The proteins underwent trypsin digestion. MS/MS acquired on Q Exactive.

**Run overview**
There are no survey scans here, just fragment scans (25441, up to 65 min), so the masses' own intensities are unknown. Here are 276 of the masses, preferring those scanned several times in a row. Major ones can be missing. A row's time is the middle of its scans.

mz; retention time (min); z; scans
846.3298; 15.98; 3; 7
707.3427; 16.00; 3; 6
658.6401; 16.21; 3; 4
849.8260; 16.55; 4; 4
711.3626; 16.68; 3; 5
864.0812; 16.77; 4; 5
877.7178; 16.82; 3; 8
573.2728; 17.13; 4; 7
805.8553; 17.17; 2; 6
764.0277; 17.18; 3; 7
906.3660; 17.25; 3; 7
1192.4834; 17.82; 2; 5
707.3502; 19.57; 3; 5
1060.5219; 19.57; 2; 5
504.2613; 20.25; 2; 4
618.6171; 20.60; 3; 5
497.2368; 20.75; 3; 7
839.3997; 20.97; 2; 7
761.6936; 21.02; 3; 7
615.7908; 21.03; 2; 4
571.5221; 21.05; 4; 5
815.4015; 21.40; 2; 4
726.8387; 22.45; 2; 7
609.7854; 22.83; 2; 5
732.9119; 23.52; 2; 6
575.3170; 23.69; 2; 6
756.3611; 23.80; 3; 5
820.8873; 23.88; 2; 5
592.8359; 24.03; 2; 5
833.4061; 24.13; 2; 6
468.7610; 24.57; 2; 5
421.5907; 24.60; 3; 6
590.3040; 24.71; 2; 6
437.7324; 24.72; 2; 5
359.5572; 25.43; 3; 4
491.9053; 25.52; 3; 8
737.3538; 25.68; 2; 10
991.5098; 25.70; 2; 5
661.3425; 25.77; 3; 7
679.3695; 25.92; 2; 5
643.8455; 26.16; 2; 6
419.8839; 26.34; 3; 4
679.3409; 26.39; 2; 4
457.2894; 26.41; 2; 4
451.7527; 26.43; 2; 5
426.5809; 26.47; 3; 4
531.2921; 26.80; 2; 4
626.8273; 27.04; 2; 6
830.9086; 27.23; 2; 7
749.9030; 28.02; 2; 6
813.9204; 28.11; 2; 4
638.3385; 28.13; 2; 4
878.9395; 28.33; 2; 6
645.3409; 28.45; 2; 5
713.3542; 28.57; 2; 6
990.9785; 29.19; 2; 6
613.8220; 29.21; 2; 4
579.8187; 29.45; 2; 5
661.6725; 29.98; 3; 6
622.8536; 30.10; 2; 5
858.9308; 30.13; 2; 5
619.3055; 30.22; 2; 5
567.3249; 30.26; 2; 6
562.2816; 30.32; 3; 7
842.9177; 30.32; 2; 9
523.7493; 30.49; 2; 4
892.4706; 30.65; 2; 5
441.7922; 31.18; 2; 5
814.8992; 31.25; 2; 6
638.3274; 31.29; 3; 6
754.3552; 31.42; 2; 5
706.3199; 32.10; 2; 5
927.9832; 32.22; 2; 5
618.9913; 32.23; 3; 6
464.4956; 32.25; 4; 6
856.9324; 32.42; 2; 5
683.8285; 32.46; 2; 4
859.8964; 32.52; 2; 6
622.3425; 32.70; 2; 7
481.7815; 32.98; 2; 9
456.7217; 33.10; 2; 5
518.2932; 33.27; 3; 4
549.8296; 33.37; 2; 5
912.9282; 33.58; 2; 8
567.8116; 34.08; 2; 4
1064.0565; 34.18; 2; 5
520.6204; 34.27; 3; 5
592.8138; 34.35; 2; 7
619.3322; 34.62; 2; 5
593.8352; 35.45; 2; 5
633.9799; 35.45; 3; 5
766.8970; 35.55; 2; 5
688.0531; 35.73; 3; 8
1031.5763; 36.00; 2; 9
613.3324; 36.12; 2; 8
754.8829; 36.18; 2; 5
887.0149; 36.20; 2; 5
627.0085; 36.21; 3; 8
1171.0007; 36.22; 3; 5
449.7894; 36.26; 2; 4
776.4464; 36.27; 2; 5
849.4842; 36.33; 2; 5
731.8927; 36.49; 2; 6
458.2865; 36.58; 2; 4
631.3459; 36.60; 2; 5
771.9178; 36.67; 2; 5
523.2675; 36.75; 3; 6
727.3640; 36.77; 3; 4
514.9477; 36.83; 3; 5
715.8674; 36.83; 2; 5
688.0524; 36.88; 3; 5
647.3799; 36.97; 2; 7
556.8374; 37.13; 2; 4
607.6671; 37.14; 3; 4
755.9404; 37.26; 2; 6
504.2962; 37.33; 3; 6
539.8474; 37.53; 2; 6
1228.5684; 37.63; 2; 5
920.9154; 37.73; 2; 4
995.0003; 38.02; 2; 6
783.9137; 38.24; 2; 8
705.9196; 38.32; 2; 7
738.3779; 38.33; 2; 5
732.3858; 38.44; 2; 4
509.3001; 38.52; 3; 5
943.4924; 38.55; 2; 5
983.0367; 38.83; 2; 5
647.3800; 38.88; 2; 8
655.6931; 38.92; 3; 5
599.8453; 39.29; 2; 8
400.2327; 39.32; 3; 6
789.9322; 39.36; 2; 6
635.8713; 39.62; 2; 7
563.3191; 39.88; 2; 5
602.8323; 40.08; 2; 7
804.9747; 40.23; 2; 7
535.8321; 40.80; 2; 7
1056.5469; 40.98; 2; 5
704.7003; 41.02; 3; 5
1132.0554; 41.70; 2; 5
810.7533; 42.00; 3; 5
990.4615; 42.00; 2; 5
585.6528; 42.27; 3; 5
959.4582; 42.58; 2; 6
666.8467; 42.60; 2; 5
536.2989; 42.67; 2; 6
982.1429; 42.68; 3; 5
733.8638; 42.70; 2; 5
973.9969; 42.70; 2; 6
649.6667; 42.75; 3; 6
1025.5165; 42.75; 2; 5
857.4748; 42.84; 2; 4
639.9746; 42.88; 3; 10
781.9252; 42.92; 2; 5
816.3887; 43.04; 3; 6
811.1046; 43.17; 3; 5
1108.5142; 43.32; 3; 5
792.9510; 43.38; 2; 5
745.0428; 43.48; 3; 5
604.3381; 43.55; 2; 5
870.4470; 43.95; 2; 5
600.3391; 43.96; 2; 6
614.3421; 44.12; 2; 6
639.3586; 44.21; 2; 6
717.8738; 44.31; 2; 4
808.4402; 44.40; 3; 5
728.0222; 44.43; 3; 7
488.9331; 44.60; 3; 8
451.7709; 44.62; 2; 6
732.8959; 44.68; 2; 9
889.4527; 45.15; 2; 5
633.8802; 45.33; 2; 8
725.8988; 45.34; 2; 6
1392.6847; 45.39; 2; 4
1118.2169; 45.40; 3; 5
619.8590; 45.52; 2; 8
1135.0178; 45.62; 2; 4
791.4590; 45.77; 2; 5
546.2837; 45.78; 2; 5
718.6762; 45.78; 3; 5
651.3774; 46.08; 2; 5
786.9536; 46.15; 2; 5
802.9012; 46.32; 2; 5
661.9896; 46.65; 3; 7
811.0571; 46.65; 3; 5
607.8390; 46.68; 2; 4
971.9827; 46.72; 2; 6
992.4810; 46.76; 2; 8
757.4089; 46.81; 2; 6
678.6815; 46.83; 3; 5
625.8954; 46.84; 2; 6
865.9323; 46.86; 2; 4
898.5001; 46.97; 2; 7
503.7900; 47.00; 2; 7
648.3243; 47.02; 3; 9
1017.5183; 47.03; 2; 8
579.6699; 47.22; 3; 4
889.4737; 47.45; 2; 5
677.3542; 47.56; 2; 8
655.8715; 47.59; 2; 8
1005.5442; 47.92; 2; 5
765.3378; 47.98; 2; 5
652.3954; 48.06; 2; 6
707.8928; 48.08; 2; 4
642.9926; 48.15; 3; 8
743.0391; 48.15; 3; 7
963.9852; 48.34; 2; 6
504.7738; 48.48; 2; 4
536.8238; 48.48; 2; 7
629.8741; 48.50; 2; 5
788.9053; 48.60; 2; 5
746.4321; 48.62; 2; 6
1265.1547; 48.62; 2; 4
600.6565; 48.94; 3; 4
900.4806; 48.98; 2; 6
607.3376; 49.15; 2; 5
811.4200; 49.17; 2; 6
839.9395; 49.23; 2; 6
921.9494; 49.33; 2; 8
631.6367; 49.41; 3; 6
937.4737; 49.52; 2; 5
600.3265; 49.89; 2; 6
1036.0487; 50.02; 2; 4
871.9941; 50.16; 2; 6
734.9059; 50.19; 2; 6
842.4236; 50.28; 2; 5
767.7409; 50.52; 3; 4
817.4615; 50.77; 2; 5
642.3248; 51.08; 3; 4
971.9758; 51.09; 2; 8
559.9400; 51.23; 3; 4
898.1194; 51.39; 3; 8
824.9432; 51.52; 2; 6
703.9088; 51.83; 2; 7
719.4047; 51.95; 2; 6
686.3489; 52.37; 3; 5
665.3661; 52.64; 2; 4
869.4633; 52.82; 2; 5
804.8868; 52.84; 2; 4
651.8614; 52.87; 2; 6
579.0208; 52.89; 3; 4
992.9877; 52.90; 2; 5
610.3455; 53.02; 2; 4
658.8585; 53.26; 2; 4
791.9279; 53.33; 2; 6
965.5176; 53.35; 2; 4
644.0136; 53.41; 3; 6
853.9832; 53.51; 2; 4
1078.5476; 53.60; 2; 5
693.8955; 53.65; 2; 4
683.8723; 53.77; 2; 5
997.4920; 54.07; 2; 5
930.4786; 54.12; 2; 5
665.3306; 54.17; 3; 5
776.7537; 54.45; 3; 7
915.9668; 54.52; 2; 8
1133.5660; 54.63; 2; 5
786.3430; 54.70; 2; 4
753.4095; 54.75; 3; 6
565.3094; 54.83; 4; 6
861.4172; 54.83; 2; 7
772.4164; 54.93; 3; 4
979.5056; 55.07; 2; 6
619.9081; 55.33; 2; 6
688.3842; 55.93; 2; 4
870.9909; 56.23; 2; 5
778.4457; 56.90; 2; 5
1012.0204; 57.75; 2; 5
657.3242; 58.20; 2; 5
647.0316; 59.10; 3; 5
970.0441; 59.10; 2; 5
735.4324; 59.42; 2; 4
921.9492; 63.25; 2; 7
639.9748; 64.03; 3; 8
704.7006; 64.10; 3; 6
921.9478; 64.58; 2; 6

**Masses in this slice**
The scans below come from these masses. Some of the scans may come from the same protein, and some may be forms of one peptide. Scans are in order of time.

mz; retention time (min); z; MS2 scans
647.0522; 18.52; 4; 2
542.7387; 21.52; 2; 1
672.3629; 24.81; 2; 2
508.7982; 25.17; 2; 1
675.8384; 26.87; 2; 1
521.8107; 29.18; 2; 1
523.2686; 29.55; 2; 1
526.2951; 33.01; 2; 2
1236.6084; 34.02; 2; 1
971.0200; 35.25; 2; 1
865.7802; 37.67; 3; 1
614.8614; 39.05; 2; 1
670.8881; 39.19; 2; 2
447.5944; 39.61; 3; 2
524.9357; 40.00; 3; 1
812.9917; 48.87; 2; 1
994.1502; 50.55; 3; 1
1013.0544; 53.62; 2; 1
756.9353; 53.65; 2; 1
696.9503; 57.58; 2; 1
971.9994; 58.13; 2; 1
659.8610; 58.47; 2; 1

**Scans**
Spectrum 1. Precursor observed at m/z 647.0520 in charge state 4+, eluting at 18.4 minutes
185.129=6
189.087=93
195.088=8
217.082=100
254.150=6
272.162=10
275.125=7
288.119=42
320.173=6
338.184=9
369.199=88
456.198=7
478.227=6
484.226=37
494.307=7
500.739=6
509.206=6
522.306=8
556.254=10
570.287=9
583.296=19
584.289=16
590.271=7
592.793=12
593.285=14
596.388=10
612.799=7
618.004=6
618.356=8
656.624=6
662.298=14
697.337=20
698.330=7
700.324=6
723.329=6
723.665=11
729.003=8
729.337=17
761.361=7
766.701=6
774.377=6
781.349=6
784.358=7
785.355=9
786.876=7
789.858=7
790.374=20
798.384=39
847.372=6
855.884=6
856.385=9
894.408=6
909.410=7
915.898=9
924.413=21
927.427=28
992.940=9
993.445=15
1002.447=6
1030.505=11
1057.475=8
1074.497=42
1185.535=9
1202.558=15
First choice: SEALSIHHDQAGHQFETNVDGHR
Conf.: very strong, 99%
Matched peaks: 185.129 (internal AL) | 189.087 (a2) | 195.088 (internal GH) | 217.082 (b2) | 254.150 (internal ALS-H2O) | 272.162 (internal ALS) | 275.125 (internal HH) | 288.119 (b3) | 320.173 (internal SIH-H2O) | 338.184 (internal SIH) | 369.199 (y3) | 484.226 (y4) | 583.296 (y5) | 662.298 (y17 3+) | 697.337 (y6) | 729.003 (y19 3+) | 729.337 (y19 3+ M+1) | 766.701 (y20 3+) | 789.858 (y14-NH3 2+) | 790.374 (y21 3+) | 798.384 (y7) | 847.372 (y15-NH3 2+) | 855.884 (y15 2+) | 856.385 (y15 2+ M+1) | 894.408 (b16 2+) | 909.410 (y8-H2O) | 915.898 (y16-NH3 2+) | 924.413 (y16 2+) | 927.427 (y8) | 992.940 (y17 2+) | 993.445 (b18-NH3 2+) | 1057.475 (y9-NH3) | 1074.497 (y9) | 1185.535 (y10-NH3) | 1202.558 (y10)

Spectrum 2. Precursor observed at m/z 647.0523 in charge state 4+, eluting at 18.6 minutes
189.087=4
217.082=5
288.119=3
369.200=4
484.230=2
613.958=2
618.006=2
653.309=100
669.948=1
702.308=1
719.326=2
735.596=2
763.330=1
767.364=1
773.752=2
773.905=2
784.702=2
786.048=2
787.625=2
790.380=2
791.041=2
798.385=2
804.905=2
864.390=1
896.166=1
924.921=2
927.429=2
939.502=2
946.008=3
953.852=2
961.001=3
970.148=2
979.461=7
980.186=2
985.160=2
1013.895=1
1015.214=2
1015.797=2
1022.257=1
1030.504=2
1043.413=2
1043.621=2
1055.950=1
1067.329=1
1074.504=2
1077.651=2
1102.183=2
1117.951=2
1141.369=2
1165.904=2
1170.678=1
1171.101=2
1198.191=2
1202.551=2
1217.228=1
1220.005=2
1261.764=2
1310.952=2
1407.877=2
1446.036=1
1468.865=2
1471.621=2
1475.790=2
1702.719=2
Same precursor as scan 1 and at about the same time. Shared peaks include that scan's b3, y3, y4, y7, y8, y9, y10 and y21 3+.
First choice: SEALSIHHDQAGHQFETNVDGHR
Conf.: strong, 90%
Matched peaks: 189.087 (a2) | 217.082 (b2) | 288.119 (b3) | 369.200 (y3) | 484.230 (y4) | 790.380 (y21 3+) | 798.385 (y7) | 927.429 (y8) | 1074.504 (y9) | 1202.551 (y10)

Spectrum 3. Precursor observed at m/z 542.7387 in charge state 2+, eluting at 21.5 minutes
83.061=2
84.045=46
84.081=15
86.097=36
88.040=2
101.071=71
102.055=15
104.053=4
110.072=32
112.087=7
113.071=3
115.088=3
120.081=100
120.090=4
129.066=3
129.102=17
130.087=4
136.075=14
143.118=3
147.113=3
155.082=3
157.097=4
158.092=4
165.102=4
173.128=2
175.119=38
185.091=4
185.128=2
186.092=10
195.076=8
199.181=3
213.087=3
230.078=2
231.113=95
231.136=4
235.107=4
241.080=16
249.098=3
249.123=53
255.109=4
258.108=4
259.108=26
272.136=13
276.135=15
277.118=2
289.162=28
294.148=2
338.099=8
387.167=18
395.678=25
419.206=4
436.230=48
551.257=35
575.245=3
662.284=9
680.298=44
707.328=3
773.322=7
First choice: EFQEDFNR
Conf.: very strong, 99%
Matched peaks: 84.045 (immonium E-H2O) | 88.040 (immonium D) | 101.071 (immonium Q) | 102.055 (a1) | 112.087 (immonium R-NH3) | 120.081 (immonium F) | 158.092 (y1-NH3) | 175.119 (y1) | 249.123 (a2) | 258.108 (internal QE) | 259.108 (b2-H2O) | 272.136 (y2-NH3) | 276.135 (y4 2+) | 277.118 (b2) | 289.162 (y2) | 387.167 (b3-H2O) | 395.678 (y6-H2O 2+) | 419.206 (y3-NH3) | 436.230 (y3) | 551.257 (y4) | 662.284 (y5-H2O) | 680.298 (y5)

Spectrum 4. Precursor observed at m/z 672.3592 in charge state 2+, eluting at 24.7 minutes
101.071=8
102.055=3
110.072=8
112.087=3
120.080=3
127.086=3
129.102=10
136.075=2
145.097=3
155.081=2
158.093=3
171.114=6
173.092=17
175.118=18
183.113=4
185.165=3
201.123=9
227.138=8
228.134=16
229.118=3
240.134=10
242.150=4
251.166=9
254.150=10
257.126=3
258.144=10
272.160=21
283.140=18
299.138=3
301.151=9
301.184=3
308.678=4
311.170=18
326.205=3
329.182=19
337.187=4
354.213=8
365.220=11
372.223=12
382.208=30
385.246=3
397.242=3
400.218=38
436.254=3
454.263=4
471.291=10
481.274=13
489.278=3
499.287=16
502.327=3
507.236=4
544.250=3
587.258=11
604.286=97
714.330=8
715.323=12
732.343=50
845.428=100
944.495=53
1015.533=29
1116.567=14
First choice: AGVTAVIQPGGSMR
Conf.: very strong, 99%
Matched peaks: 101.071 (a2) | 112.087 (immonium R-NH3) | 127.086 (internal PG-CO) | 145.097 (internal TA-CO) | 155.081 (internal PG) | 158.093 (y1-NH3) | 171.114 (internal AV) | 173.092 (internal TA) | 175.118 (y1) | 183.113 (internal VT-H2O) | 201.123 (internal VT) | 228.134 (b3) | 240.134 (internal GVT-H2O) | 242.150 (internal IQ) | 254.150 (internal VTA-H2O) | 258.144 (internal GVT) | 272.160 (internal VTA) | 283.140 (internal QPG) | 301.184 (a4) | 311.170 (b4-H2O) | 329.182 (b4) | 372.223 (a5) | 382.208 (b5-H2O) | 385.246 (internal TAVI) | 400.218 (b5) | 471.291 (a6) | 481.274 (b6-H2O) | 499.287 (b6) | 507.236 (y5) | 587.258 (y6-NH3) | 604.286 (y6) | 714.330 (y7-H2O) | 715.323 (y7-NH3) | 732.343 (y7) | 845.428 (y8) | 944.495 (y9) | 1015.533 (y10)

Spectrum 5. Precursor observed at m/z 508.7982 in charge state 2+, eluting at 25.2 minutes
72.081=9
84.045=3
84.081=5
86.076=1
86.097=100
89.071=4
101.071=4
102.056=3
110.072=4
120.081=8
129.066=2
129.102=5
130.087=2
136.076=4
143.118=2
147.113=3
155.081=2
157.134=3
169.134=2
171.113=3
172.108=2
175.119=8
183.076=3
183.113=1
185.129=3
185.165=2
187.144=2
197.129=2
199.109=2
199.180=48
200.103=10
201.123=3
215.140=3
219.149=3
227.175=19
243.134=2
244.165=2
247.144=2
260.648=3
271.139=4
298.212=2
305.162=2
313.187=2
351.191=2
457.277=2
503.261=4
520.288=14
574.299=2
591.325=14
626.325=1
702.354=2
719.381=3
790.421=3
First choice: LIAQAPTFR
Conf.: very strong, 99%
Matched peaks: 84.045 (immonium Q-NH3) | 86.097 (immonium L/I) | 101.071 (immonium Q) | 120.081 (immonium F) | 157.134 (internal IA-CO) | 171.113 (internal PT-CO) | 172.108 (internal AQ-CO) | 175.119 (y1) | 185.129 (internal IA) | 199.109 (internal PT) | 199.180 (a2) | 200.103 (internal AQ) | 227.175 (b2) | 260.648 (y4 2+) | 271.139 (internal AQA) | 298.212 (b3) | 305.162 (y2-NH3) | 313.187 (internal IAQ) | 351.191 (y6-H2O 2+) | 503.261 (y4-NH3) | 520.288 (y4) | 574.299 (y5-NH3) | 591.325 (y5) | 702.354 (y6-NH3) | 719.381 (y6) | 790.421 (y7)

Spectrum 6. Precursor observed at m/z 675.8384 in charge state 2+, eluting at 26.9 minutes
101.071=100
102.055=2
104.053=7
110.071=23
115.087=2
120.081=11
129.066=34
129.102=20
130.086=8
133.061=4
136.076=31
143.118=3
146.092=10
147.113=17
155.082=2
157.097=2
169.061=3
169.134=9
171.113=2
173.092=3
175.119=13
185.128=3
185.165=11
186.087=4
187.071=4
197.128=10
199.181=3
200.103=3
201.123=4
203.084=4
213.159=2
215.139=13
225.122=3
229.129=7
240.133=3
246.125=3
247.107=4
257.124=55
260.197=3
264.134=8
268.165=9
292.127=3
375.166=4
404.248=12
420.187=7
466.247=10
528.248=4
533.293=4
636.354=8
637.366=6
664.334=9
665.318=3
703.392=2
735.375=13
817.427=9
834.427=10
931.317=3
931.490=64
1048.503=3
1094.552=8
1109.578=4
First choice: GAQYPVAMEGSLK
Conf.: very strong, 99%
Matched peaks: 101.071 (a2) | 102.055 (immonium E) | 104.053 (immonium M) | 129.066 (b2) | 129.102 (y1-H2O) | 130.086 (y1-NH3) | 136.076 (immonium Y) | 143.118 (internal VA-CO) | 147.113 (y1) | 169.061 (internal EG-H2O) | 169.134 (internal PV-CO) | 171.113 (internal VA) | 187.071 (internal EG) | 197.128 (internal PV) | 200.103 (internal AQ) | 201.123 (internal SL) | 203.084 (internal AM) | 229.129 (a3) | 257.124 (b3) | 260.197 (y2) | 264.134 (internal QY-CO) | 268.165 (internal PVA) | 292.127 (internal QY) | 404.248 (y4) | 420.187 (b4) | 466.247 (y9 2+) | 528.248 (internal PVAME) | 533.293 (y5) | 664.334 (y6) | 735.375 (y7) | 931.490 (y9) | 1094.552 (y10)

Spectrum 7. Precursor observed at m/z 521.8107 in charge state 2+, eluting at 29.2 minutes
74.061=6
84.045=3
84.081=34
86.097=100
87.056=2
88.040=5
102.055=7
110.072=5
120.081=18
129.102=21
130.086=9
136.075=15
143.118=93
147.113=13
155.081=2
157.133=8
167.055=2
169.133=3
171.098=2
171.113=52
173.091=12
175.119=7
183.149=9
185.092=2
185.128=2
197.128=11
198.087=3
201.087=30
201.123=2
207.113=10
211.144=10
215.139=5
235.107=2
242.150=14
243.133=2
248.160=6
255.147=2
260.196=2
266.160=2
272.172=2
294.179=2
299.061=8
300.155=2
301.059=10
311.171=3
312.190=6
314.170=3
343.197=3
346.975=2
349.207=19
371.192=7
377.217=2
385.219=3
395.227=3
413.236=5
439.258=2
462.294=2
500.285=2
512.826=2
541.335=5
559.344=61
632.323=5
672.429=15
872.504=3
First choice: GLAEIPLTTK
Conf.: very strong, 99%
Matched peaks: 74.061 (immonium T) | 84.045 (immonium E-H2O) | 84.081 (immonium K-NH3) | 86.097 (immonium L/I) | 102.055 (immonium E) | 129.102 (y1-H2O) | 130.086 (y1-NH3) | 143.118 (a2) | 147.113 (y1) | 157.133 (internal LA-CO) | 171.113 (b2) | 173.091 (internal AE-CO) | 183.149 (internal IP-CO) | 185.128 (internal LA) | 197.128 (internal LT-H2O) | 201.087 (internal AE) | 211.144 (internal IP) | 215.139 (internal LT) | 242.150 (b3) | 243.133 (internal EI) | 248.160 (y2) | 294.179 (internal PLT-H2O) | 312.190 (internal PLT) | 314.170 (internal LAE) | 343.197 (a4) | 349.207 (y3) | 371.192 (b4) | 413.236 (internal PLTT) | 462.294 (y4) | 541.335 (y5-H2O) | 559.344 (y5) | 672.429 (y6) | 872.504 (y8)

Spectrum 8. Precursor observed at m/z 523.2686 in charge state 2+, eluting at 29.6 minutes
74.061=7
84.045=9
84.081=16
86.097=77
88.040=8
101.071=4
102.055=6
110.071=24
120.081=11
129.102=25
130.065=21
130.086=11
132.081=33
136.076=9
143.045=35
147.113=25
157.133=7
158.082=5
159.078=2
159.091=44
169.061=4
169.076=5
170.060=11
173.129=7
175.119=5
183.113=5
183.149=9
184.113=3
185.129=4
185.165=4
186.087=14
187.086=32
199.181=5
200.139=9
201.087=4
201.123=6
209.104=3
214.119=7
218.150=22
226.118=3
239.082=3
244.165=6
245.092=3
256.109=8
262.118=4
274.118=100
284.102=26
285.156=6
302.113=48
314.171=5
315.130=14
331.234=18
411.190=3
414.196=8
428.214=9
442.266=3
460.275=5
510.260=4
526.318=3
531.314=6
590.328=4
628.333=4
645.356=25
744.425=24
First choice: DWVNAELAK
Conf.: very strong, 99%
Matched peaks: 84.045 (immonium E-H2O) | 84.081 (immonium K-NH3) | 86.097 (immonium L/I) | 88.040 (a1) | 102.055 (immonium E) | 129.102 (y1-H2O) | 130.086 (y1-NH3) | 147.113 (y1) | 157.133 (internal LA-CO) | 159.091 (immonium W) | 185.129 (internal LA) | 186.087 (internal NA) | 200.139 (y2-H2O) | 201.087 (internal AE) | 201.123 (y2-NH3) | 214.119 (internal VN) | 218.150 (y2) | 274.118 (a2) | 284.102 (b2-H2O) | 285.156 (internal VNA) | 302.113 (b2) | 314.171 (internal AEL) | 315.130 (internal NAE) | 331.234 (y3) | 414.196 (internal VNAE) | 428.214 (internal NAEL) | 442.266 (y4-H2O) | 460.275 (y4) | 531.314 (y5) | 628.333 (y6-NH3) | 645.356 (y6) | 744.425 (y7)

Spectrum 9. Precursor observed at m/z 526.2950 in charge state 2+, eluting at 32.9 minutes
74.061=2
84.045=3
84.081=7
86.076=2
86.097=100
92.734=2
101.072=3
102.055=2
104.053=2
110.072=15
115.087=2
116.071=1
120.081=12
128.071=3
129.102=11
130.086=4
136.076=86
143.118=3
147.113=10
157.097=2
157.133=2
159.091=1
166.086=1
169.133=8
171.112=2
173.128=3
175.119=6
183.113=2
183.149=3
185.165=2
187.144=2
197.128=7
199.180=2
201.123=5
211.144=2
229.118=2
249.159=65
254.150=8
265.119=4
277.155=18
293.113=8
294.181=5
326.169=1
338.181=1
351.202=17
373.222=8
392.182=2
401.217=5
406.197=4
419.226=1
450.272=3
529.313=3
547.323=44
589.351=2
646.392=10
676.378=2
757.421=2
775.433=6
First choice: LYEVPVGFK
Conf.: very strong, 99%
Matched peaks: 84.045 (immonium E-H2O) | 84.081 (immonium K-NH3) | 86.097 (immonium L/I) | 102.055 (immonium E) | 120.081 (immonium F) | 129.102 (y1-H2O) | 130.086 (y1-NH3) | 136.076 (immonium Y) | 147.113 (y1) | 157.097 (internal VG) | 169.133 (internal VP-CO) | 197.128 (internal VP) | 201.123 (internal EV-CO) | 229.118 (internal EV) | 249.159 (a2) | 254.150 (internal PVG) | 265.119 (internal YE-CO) | 277.155 (b2) | 293.113 (internal YE) | 294.181 (y2) | 326.169 (internal EVP) | 351.202 (y3) | 392.182 (internal YEV) | 401.217 (internal PVGF) | 406.197 (b3) | 450.272 (y4) | 547.323 (y5) | 646.392 (y6) | 757.421 (y7-H2O) | 775.433 (y7)

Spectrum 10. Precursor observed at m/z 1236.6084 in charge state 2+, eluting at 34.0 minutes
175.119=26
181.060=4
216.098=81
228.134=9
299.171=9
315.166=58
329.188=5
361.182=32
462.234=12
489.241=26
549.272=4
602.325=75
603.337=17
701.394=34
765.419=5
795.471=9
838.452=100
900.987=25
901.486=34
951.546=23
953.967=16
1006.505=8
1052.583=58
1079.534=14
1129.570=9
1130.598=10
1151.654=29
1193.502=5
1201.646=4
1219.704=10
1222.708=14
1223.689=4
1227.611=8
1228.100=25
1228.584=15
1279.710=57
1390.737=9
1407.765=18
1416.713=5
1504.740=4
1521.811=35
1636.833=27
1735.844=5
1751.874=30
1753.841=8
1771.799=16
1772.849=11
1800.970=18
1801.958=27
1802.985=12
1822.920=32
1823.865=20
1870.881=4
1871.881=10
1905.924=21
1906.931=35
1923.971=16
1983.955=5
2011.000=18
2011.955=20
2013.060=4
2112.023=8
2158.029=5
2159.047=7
First choice: SQVFSTADDNQGAVTIHVLQGER
Conf.: very strong, 99%
Matched peaks: 175.119 (y1) | 216.098 (b2) | 228.134 (internal QV) | 299.171 (internal LQG) | 315.166 (b3) | 361.182 (y3) | 462.234 (b4) | 489.241 (y4) | 549.272 (b5) | 602.325 (y5) | 603.337 (y11-NH3 2+) | 701.394 (y6) | 838.452 (y7) | 951.546 (y8) | 953.967 (y18-NH3 2+) | 1052.583 (y9) | 1079.534 (y20 2+) | 1151.654 (y10) | 1193.502 (b11) | 1222.708 (y11) | 1227.611 (precursor-H2O 2+) | 1228.100 (precursor-NH3 2+) | 1279.710 (y12) | 1390.737 (y13-NH3) | 1407.765 (y13) | 1521.811 (y14) | 1636.833 (y15) | 1751.874 (y16) | 1771.799 (b17) | 1822.920 (y17) | 1870.881 (b18) | 1905.924 (y18-H2O) | 1906.931 (y18-NH3) | 1923.971 (y18) | 1983.955 (b19) | 2011.000 (y19) | 2112.023 (b20) | 2158.029 (y20) | 2159.047 (y20 M+1)

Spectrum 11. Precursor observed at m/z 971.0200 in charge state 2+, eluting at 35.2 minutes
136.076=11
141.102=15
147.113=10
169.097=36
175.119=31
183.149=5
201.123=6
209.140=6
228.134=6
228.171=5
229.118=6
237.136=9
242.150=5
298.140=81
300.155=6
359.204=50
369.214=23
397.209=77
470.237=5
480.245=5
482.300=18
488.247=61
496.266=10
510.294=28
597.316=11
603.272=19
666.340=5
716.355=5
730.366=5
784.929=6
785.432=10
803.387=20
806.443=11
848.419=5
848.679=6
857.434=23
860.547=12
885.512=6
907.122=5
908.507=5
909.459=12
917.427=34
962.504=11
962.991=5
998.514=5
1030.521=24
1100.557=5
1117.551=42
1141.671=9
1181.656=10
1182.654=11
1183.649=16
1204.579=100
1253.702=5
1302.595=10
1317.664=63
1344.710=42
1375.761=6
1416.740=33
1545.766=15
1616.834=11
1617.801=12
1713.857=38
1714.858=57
First choice: KVPAEVLSSLNSIDEPSR
Conf.: very strong, 99%
Matched peaks: 141.102 (internal PA-CO) | 169.097 (internal PA) | 175.119 (y1) | 201.123 (internal LS) | 228.134 (internal LN) | 228.171 (b2) | 229.118 (internal EV) | 298.140 (internal PAE) | 300.155 (internal AEV) | 359.204 (y3) | 397.209 (internal VPAE) | 470.237 (y4-H2O) | 488.247 (y4) | 510.294 (internal PAEVL) | 603.272 (y5) | 716.355 (y6) | 803.387 (y7) | 857.434 (y16 2+) | 917.427 (y8) | 962.504 (precursor-NH3 2+) | 1030.521 (y9) | 1117.551 (y10) | 1204.579 (y11) | 1317.664 (y12) | 1416.740 (y13) | 1545.766 (y14) | 1713.857 (y16) | 1714.858 (y16 M+1)

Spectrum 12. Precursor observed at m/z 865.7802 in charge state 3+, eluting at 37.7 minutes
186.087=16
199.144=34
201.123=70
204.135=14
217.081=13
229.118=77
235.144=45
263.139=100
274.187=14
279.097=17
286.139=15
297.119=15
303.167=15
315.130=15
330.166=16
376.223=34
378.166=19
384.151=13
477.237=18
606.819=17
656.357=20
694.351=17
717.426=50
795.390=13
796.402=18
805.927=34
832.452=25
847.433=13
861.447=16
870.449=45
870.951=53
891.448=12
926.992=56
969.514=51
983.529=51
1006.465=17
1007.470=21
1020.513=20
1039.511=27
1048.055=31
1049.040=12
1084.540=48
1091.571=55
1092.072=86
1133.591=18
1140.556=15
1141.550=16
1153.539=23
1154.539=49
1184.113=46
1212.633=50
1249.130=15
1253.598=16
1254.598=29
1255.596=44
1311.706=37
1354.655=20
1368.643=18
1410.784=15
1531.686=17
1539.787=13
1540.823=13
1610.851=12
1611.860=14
First choice: VEGQSELIEAEVVKDHDSLTGLAR
Conf.: very strong, 99%
Matched peaks: 186.087 (internal GQ) | 201.123 (a2) | 217.081 (internal SE) | 229.118 (b2) | 286.139 (b3) | 297.119 (internal EGQ-H2O) | 315.130 (internal EGQ) | 330.166 (internal SEL) | 606.819 (y11 2+) | 656.357 (y12 2+) | 717.426 (y7) | 805.927 (y15 2+) | 832.452 (y8) | 861.447 (y16-H2O 2+) | 870.449 (y16 2+) | 870.951 (y16 2+ M+1) | 926.992 (y17 2+) | 969.514 (y9) | 983.529 (y18 2+) | 1048.055 (y19 2+) | 1084.540 (y10) | 1091.571 (y20 2+) | 1092.072 (y20 2+ M+1) | 1184.113 (y22 2+) | 1212.633 (y11) | 1311.706 (y12) | 1410.784 (y13) | 1610.851 (y15) | 1611.860 (y15 M+1)
Apparently also in the isolation window: VVYDVFDSNETLEAK, charge 2, m/z 864.92; its peaks: 199.144 (b2) | 477.237 (b4) | 891.448 (y8) | 1006.465 (y9) | 1153.539 (y10)

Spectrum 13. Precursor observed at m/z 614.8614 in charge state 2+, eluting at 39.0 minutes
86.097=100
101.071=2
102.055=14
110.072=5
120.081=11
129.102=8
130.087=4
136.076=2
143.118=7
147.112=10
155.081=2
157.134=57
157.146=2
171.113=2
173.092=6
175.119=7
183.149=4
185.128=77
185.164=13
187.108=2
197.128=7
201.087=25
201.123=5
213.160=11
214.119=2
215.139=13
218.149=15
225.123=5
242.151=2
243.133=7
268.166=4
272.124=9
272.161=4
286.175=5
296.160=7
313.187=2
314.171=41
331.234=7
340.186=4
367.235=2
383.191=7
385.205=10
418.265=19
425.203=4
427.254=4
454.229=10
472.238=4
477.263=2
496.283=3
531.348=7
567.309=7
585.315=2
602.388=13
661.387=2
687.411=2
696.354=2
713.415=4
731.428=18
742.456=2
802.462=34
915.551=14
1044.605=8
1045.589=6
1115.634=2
First choice: LAELAEAISIAK
Conf.: very strong, 99%
Matched peaks: 86.097 (immonium L/I) | 102.055 (immonium E) | 129.102 (y1-H2O) | 130.087 (y1-NH3) | 147.112 (y1) | 157.134 (a2) | 173.092 (internal AE-CO) | 185.128 (b2) | 201.087 (internal AE) | 201.123 (y2-NH3) | 215.139 (internal EL-CO) | 218.149 (y2) | 225.123 (internal EL-H2O) | 243.133 (internal EL) | 272.124 (internal AEA) | 272.161 (internal AIS) | 286.175 (a3) | 296.160 (b3-H2O) | 314.171 (b3) | 331.234 (y3) | 385.205 (internal AELA) | 418.265 (y4) | 427.254 (b4) | 531.348 (y5) | 602.388 (y6) | 713.415 (y7-H2O) | 731.428 (y7) | 802.462 (y8) | 915.551 (y9) | 1115.634 (y11)

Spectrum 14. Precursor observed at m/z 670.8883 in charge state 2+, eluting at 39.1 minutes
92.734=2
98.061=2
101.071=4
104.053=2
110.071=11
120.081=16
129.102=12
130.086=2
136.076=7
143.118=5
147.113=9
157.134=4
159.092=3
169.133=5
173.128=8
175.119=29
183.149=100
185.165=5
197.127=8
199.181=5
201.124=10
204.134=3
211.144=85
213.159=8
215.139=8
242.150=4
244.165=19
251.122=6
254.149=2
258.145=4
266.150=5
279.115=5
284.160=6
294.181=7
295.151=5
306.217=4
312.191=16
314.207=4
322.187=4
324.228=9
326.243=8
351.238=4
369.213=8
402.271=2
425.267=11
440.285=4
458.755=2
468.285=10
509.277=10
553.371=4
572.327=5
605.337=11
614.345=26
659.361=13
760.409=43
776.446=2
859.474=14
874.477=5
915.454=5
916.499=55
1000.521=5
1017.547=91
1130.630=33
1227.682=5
First choice: LPITGVTSFLHR
Conf.: very strong, 99%
Matched peaks: 110.071 (immonium H) | 120.081 (immonium F) | 173.128 (internal VT-CO) | 175.119 (y1) | 183.149 (a2) | 197.127 (internal IT-H2O) | 201.124 (internal VT) | 211.144 (b2) | 215.139 (internal IT) | 258.145 (internal TGV) | 294.181 (internal PIT-H2O) | 295.151 (y2-NH3) | 306.217 (b3-H2O) | 312.191 (internal PIT) | 324.228 (b3) | 369.213 (internal PITG) | 458.755 (y8 2+) | 468.285 (internal PITGV) | 509.277 (y9 2+) | 572.327 (y4) | 605.337 (y11-H2O 2+) | 614.345 (y11 2+) | 659.361 (y5) | 760.409 (y6) | 859.474 (y7) | 1000.521 (y9-NH3) | 1017.547 (y9) | 1130.630 (y10) | 1227.682 (y11)

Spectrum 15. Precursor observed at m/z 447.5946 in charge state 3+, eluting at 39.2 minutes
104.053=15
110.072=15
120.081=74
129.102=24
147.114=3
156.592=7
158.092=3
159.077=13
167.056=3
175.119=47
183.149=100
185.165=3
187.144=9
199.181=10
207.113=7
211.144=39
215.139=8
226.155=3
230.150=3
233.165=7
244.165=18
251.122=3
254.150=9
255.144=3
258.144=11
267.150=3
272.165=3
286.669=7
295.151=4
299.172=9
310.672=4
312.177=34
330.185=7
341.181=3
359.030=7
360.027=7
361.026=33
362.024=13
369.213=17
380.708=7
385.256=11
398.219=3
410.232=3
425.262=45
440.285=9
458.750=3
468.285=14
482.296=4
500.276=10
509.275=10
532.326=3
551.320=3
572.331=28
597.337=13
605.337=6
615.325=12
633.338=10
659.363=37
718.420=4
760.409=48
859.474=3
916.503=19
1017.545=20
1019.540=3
Same neutral mass as scan 14, in a different charge state and at about the same time. Recurring here: scan 14's y1, y4, y5, y6, y7, y8 2+, y9 and y9 2+.
First choice: LPITGVTSFLHR
Conf.: very strong, 99%
Matched peaks: 110.072 (immonium H) | 120.081 (immonium F) | 156.592 (y2 2+) | 158.092 (y1-NH3) | 159.077 (internal TG) | 175.119 (y1) | 183.149 (a2) | 187.144 (internal IT-CO) | 211.144 (b2) | 215.139 (internal IT) | 258.144 (internal TGV) | 286.669 (y4 2+) | 295.151 (y2-NH3) | 312.177 (y2) | 330.185 (y5 2+) | 369.213 (internal PITG) | 380.708 (y6 2+) | 398.219 (internal FLH) | 425.262 (y3) | 458.750 (y8 2+) | 482.296 (b5) | 500.276 (y9-H2O 2+) | 509.275 (y9 2+) | 572.331 (y4) | 605.337 (y11-H2O 2+) | 659.363 (y5) | 760.409 (y6) | 859.474 (y7) | 1017.545 (y9)

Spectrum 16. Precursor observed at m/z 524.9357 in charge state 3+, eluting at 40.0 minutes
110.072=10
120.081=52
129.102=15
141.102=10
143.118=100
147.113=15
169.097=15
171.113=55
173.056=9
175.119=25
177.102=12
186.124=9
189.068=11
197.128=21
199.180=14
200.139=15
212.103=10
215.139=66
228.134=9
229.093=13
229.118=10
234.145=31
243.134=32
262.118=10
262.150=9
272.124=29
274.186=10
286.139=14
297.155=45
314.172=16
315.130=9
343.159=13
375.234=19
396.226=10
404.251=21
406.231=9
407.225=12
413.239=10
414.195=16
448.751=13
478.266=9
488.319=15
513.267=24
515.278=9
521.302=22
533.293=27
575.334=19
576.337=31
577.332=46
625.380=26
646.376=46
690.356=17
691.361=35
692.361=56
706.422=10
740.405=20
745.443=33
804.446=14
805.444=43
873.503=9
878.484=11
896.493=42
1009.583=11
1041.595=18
First choice: MGFNNLGVDHLLSR
Conf.: very strong, 99%
Matched peaks: 110.072 (immonium H) | 120.081 (immonium F) | 175.119 (y1) | 189.068 (b2) | 262.150 (y2) | 375.234 (y3) | 448.751 (y8 2+) | 488.319 (y4) | 625.380 (y5) | 740.405 (y6) | 878.484 (y8-H2O) | 896.493 (y8) | 1009.583 (y9)

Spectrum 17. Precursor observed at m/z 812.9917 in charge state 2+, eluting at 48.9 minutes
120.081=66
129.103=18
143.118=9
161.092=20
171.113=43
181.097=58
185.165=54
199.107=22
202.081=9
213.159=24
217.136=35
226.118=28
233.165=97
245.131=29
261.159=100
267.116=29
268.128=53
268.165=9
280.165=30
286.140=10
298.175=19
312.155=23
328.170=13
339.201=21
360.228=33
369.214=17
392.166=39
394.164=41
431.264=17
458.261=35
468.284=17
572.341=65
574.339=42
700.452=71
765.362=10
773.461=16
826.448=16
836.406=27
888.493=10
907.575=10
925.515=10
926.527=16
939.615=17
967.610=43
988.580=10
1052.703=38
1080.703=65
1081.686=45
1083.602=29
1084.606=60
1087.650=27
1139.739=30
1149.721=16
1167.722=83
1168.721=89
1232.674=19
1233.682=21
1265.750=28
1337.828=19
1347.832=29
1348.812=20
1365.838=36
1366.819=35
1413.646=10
First choice: FLVALRPGIISPTVAA
Conf.: very strong, 99%
Matched peaks: 120.081 (immonium F) | 161.092 (y2) | 233.165 (a2) | 261.159 (b2) | 268.128 (internal SPT-H2O) | 268.165 (internal PGI) | 280.165 (internal ISP-H2O) | 286.140 (internal SPT) | 298.175 (internal ISP) | 360.228 (b3) | 369.214 (internal PTVA) | 431.264 (b4) | 458.261 (y5) | 468.284 (internal PGIIS) | 700.452 (b6) | 939.615 (a9) | 967.610 (b9) | 1052.703 (a10) | 1080.703 (b10) | 1149.721 (b11-H2O) | 1167.722 (b11) | 1168.721 (b11 M+1) | 1265.750 (y13) | 1337.828 (a13) | 1347.832 (b13-H2O) | 1348.812 (b13-NH3) | 1365.838 (b13)

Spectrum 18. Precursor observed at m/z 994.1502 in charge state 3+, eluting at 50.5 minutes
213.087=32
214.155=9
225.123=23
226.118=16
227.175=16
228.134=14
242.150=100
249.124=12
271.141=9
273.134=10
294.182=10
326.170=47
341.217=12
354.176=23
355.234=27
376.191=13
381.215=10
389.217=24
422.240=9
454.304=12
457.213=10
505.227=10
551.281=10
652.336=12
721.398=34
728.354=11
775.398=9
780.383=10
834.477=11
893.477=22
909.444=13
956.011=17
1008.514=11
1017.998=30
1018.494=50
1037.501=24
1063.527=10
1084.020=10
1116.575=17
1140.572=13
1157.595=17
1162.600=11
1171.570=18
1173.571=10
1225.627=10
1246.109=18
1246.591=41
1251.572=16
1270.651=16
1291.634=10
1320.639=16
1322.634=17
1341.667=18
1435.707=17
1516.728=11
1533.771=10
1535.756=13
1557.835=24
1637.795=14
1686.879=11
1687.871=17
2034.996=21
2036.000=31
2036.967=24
First choice: IQFTPDLMPSDVTGHAVYDLQTEQFK
Conf.: very strong, 99%
Matched peaks: 214.155 (a2) | 225.123 (b2-NH3) | 242.150 (b2) | 294.182 (y2) | 326.170 (internal PDL) | 389.217 (b3) | 422.240 (y3) | 457.213 (internal PDLM) | 551.281 (y4) | 652.336 (y5) | 780.383 (y6) | 893.477 (y7) | 1008.514 (y8) | 1017.998 (y18 2+) | 1018.494 (y18 2+ M+1) | 1171.570 (y9) | 1246.109 (y22 2+) | 1270.651 (y10) | 1341.667 (y11) | 1535.756 (y13) | 2034.996 (y18) | 2036.000 (y18 M+1)

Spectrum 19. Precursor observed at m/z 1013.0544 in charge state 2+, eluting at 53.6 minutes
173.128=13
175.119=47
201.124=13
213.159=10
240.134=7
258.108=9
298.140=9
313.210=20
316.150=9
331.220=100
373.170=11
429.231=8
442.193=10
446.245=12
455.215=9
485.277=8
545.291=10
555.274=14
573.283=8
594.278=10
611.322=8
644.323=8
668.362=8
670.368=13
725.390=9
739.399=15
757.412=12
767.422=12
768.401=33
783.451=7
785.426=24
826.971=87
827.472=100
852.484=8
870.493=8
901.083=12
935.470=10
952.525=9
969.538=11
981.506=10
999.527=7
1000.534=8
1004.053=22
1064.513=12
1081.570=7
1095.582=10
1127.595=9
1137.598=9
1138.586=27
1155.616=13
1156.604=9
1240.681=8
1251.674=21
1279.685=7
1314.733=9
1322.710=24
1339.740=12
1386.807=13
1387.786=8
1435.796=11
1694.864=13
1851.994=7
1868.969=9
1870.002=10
First choice: GSIDSLLALGEAIPLEDRR
Conf.: very strong, 99%
Matched peaks: 173.128 (internal SI-CO) | 175.119 (y1) | 201.124 (internal SI) | 240.134 (b3-H2O) | 258.108 (internal GEA) | 298.140 (internal SID-H2O) | 313.210 (y2-H2O) | 316.150 (internal SID) | 331.220 (y2) | 373.170 (b4) | 429.231 (internal IDSL) | 442.193 (b5-H2O) | 446.245 (y3) | 455.215 (internal PLED) | 545.291 (a6) | 555.274 (b6-H2O) | 573.283 (b6) | 668.362 (b7-H2O) | 670.368 (y12 2+) | 739.399 (b8-H2O) | 757.412 (b8) | 767.422 (y6-H2O) | 768.401 (y6-NH3) | 783.451 (y14 2+) | 785.426 (y6) | 826.971 (y15 2+) | 827.472 (y15 2+ M+1) | 852.484 (b9-H2O) | 870.493 (b9) | 952.525 (y8-NH3) | 969.538 (y8) | 1004.053 (precursor-H2O 2+) | 1081.570 (y9-NH3) | 1127.595 (b12) | 1137.598 (y10-H2O) | 1138.586 (y10-NH3) | 1155.616 (y10) | 1240.681 (b13) | 1251.674 (y11-NH3) | 1322.710 (y12-NH3) | 1339.740 (y12) | 1435.796 (y13-NH3) | 1694.864 (b17)

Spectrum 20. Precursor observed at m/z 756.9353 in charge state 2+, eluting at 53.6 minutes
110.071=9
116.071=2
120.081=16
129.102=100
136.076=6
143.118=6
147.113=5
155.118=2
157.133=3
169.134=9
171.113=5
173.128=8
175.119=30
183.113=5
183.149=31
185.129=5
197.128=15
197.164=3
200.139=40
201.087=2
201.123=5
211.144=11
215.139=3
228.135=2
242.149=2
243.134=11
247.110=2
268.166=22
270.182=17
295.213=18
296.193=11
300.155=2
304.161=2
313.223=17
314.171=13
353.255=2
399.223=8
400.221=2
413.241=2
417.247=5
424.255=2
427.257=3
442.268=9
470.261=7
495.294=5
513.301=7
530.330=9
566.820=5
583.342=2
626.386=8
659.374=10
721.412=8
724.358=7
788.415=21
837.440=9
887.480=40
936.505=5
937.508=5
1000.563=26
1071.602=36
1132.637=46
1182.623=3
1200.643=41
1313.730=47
First choice: AKLEALVEELIER
Conf.: very strong, 99%
Matched peaks: 157.133 (internal AL-CO) | 175.119 (y1) | 183.113 (b2-NH3) | 185.129 (internal AL) | 200.139 (b2) | 201.087 (internal EA) | 215.139 (internal LE-CO) | 243.134 (internal LE) | 295.213 (b3-H2O) | 296.193 (b3-NH3) | 304.161 (y2) | 313.223 (b3) | 314.171 (internal LEA) | 400.221 (y3-NH3) | 413.241 (internal EALV) | 417.247 (y3) | 424.255 (b4-H2O) | 427.257 (internal LEAL) | 442.268 (b4) | 495.294 (b5-H2O) | 513.301 (b5) | 530.330 (y4) | 626.386 (b6) | 659.374 (y5) | 721.412 (y12 2+) | 788.415 (y6) | 887.480 (y7) | 1000.563 (y8) | 1071.602 (y9) | 1182.623 (y10-H2O) | 1200.643 (y10) | 1313.730 (y11)
Apparently also in the isolation window: GLPIPVVITVYADR, charge 2, m/z 756.94; its peaks: 171.113 (b2) | 268.166 (b3) | 724.358 (y6) | 837.440 (y7) | 1132.637 (y10)

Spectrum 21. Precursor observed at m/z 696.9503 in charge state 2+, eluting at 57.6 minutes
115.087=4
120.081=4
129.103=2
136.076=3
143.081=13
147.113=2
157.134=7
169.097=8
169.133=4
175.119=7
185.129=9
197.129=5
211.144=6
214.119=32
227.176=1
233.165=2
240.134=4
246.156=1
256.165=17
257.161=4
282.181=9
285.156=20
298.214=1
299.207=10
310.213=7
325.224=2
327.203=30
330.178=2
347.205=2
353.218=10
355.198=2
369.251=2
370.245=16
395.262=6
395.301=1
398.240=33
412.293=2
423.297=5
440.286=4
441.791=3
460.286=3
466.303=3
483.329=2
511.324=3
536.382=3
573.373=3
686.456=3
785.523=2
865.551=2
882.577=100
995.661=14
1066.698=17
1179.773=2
First choice: AAALAIPVLILTAR
Conf.: very strong, 99%
Matched peaks: 115.087 (a2) | 143.081 (b2) | 157.134 (internal AL-CO) | 169.133 (internal PV-CO) | 175.119 (y1) | 185.129 (internal AL) | 197.129 (internal PV) | 211.144 (internal IP) | 214.119 (b3) | 227.176 (internal LI) | 246.156 (y2) | 256.165 (internal AAL) | 282.181 (internal AIP) | 298.214 (internal LAI) | 299.207 (a4) | 310.213 (internal IPV) | 327.203 (b4) | 330.178 (y3-NH3) | 347.205 (y3) | 369.251 (internal ALAI) | 370.245 (a5) | 395.262 (internal LAIP) | 398.240 (b5) | 423.297 (internal IPVL) | 441.791 (y8 2+) | 460.286 (y4) | 483.329 (a6) | 511.324 (b6) | 536.382 (internal PVLIL) | 573.373 (y5) | 686.456 (y6) | 785.523 (y7) | 865.551 (y8-NH3) | 882.577 (y8) | 995.661 (y9) | 1066.698 (y10) | 1179.773 (y11)

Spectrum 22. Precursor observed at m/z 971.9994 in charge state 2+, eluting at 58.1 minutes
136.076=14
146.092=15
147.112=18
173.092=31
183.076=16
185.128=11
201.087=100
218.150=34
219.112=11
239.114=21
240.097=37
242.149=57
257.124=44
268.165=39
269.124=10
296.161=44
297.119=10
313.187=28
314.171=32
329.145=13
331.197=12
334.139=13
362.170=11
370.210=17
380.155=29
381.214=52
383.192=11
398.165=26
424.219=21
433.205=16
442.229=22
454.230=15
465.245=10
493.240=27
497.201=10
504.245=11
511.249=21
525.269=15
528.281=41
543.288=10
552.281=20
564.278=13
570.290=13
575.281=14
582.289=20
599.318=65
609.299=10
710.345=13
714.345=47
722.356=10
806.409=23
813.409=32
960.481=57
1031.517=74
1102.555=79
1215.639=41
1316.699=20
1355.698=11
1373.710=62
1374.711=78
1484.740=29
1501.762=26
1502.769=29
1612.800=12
First choice: EAIQQGTLAAFVDAFYAK
Conf.: very strong, 99%
Matched peaks: 136.076 (immonium Y) | 147.112 (y1) | 173.092 (a2) | 183.076 (b2-H2O) | 185.128 (internal AI) | 201.087 (b2) | 218.150 (y2) | 219.112 (internal AF) | 242.149 (internal IQ) | 257.124 (internal QQ) | 296.161 (b3-H2O) | 313.187 (internal AIQ) | 314.171 (b3) | 334.139 (internal DAF) | 362.170 (internal FVD) | 370.210 (internal IQQ) | 381.214 (y3) | 424.219 (b4-H2O) | 433.205 (internal AFVD) | 442.229 (b4) | 497.201 (internal DAFY) | 511.249 (y4-NH3) | 528.281 (y4) | 552.281 (b5-H2O) | 570.290 (b5) | 582.289 (y5-NH3) | 599.318 (y5) | 609.299 (b6-H2O) | 710.345 (b7-H2O) | 714.345 (y6) | 806.409 (y15-H2O 2+) | 813.409 (y7) | 960.481 (y8) | 1031.517 (y9) | 1102.555 (y10) | 1215.639 (y11) | 1355.698 (y13-H2O) | 1373.710 (y13) | 1374.711 (y13 M+1) | 1484.740 (y14-NH3) | 1501.762 (y14) | 1502.769 (y14 M+1) | 1612.800 (y15-NH3)

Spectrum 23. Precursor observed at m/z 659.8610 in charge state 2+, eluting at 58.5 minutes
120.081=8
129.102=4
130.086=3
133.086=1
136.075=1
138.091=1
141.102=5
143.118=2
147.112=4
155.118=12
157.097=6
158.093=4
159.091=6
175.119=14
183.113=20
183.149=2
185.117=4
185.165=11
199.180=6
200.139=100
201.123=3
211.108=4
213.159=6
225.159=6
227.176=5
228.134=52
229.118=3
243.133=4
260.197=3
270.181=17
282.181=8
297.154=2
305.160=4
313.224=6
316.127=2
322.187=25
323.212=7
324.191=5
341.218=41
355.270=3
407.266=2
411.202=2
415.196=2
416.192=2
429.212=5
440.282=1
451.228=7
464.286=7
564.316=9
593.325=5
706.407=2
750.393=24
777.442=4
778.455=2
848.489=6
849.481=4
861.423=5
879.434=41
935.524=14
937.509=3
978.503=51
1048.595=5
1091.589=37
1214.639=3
First choice: NLLVEWLEFR
Conf.: very strong, 99%
Matched peaks: 120.081 (immonium F) | 158.093 (y1-NH3) | 159.091 (immonium W) | 175.119 (y1) | 185.165 (internal LV-CO) | 199.180 (internal LL-CO) | 200.139 (a2) | 201.123 (internal VE-CO) | 211.108 (b2-NH3) | 213.159 (internal LV) | 227.176 (internal LL) | 228.134 (b2) | 229.118 (internal VE) | 243.133 (internal LE) | 305.160 (y2-NH3) | 313.224 (a3) | 316.127 (internal EW) | 322.187 (y2) | 324.191 (b3-NH3) | 341.218 (b3) | 411.202 (internal EWL-H2O) | 415.196 (internal VEW) | 429.212 (internal EWL) | 440.282 (b4) | 451.228 (y3) | 564.316 (y4) | 750.393 (y5) | 861.423 (y6-H2O) | 879.434 (y6) | 978.503 (y7) | 1091.589 (y8)

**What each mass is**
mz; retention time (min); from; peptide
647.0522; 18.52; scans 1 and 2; SEALSIHHDQAGHQFETNVDGHR
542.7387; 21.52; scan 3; EFQEDFNR
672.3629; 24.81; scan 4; AGVTAVIQPGGSMR
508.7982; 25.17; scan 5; LIAQAPTFR
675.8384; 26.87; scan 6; GAQYPVAMEGSLK
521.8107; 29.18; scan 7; GLAEIPLTTK
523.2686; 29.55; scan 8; DWVNAELAK
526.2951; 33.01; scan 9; LYEVPVGFK
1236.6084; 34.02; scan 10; SQVFSTADDNQGAVTIHVLQGER
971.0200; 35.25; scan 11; KVPAEVLSSLNSIDEPSR
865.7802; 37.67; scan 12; VEGQSELIEAEVVKDHDSLTGLAR
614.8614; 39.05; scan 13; LAELAEAISIAK
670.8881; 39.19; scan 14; LPITGVTSFLHR
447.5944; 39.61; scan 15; LPITGVTSFLHR
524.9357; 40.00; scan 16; MGFNNLGVDHLLSR
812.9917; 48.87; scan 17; FLVALRPGIISPTVAA
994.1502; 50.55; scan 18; IQFTPDLMPSDVTGHAVYDLQTEQFK
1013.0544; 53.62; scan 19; GSIDSLLALGEAIPLEDRR
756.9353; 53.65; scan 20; AKLEALVEELIER
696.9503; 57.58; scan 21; AAALAIPVLILTAR
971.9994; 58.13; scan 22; EAIQQGTLAAFVDAFYAK
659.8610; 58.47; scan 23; NLLVEWLEFR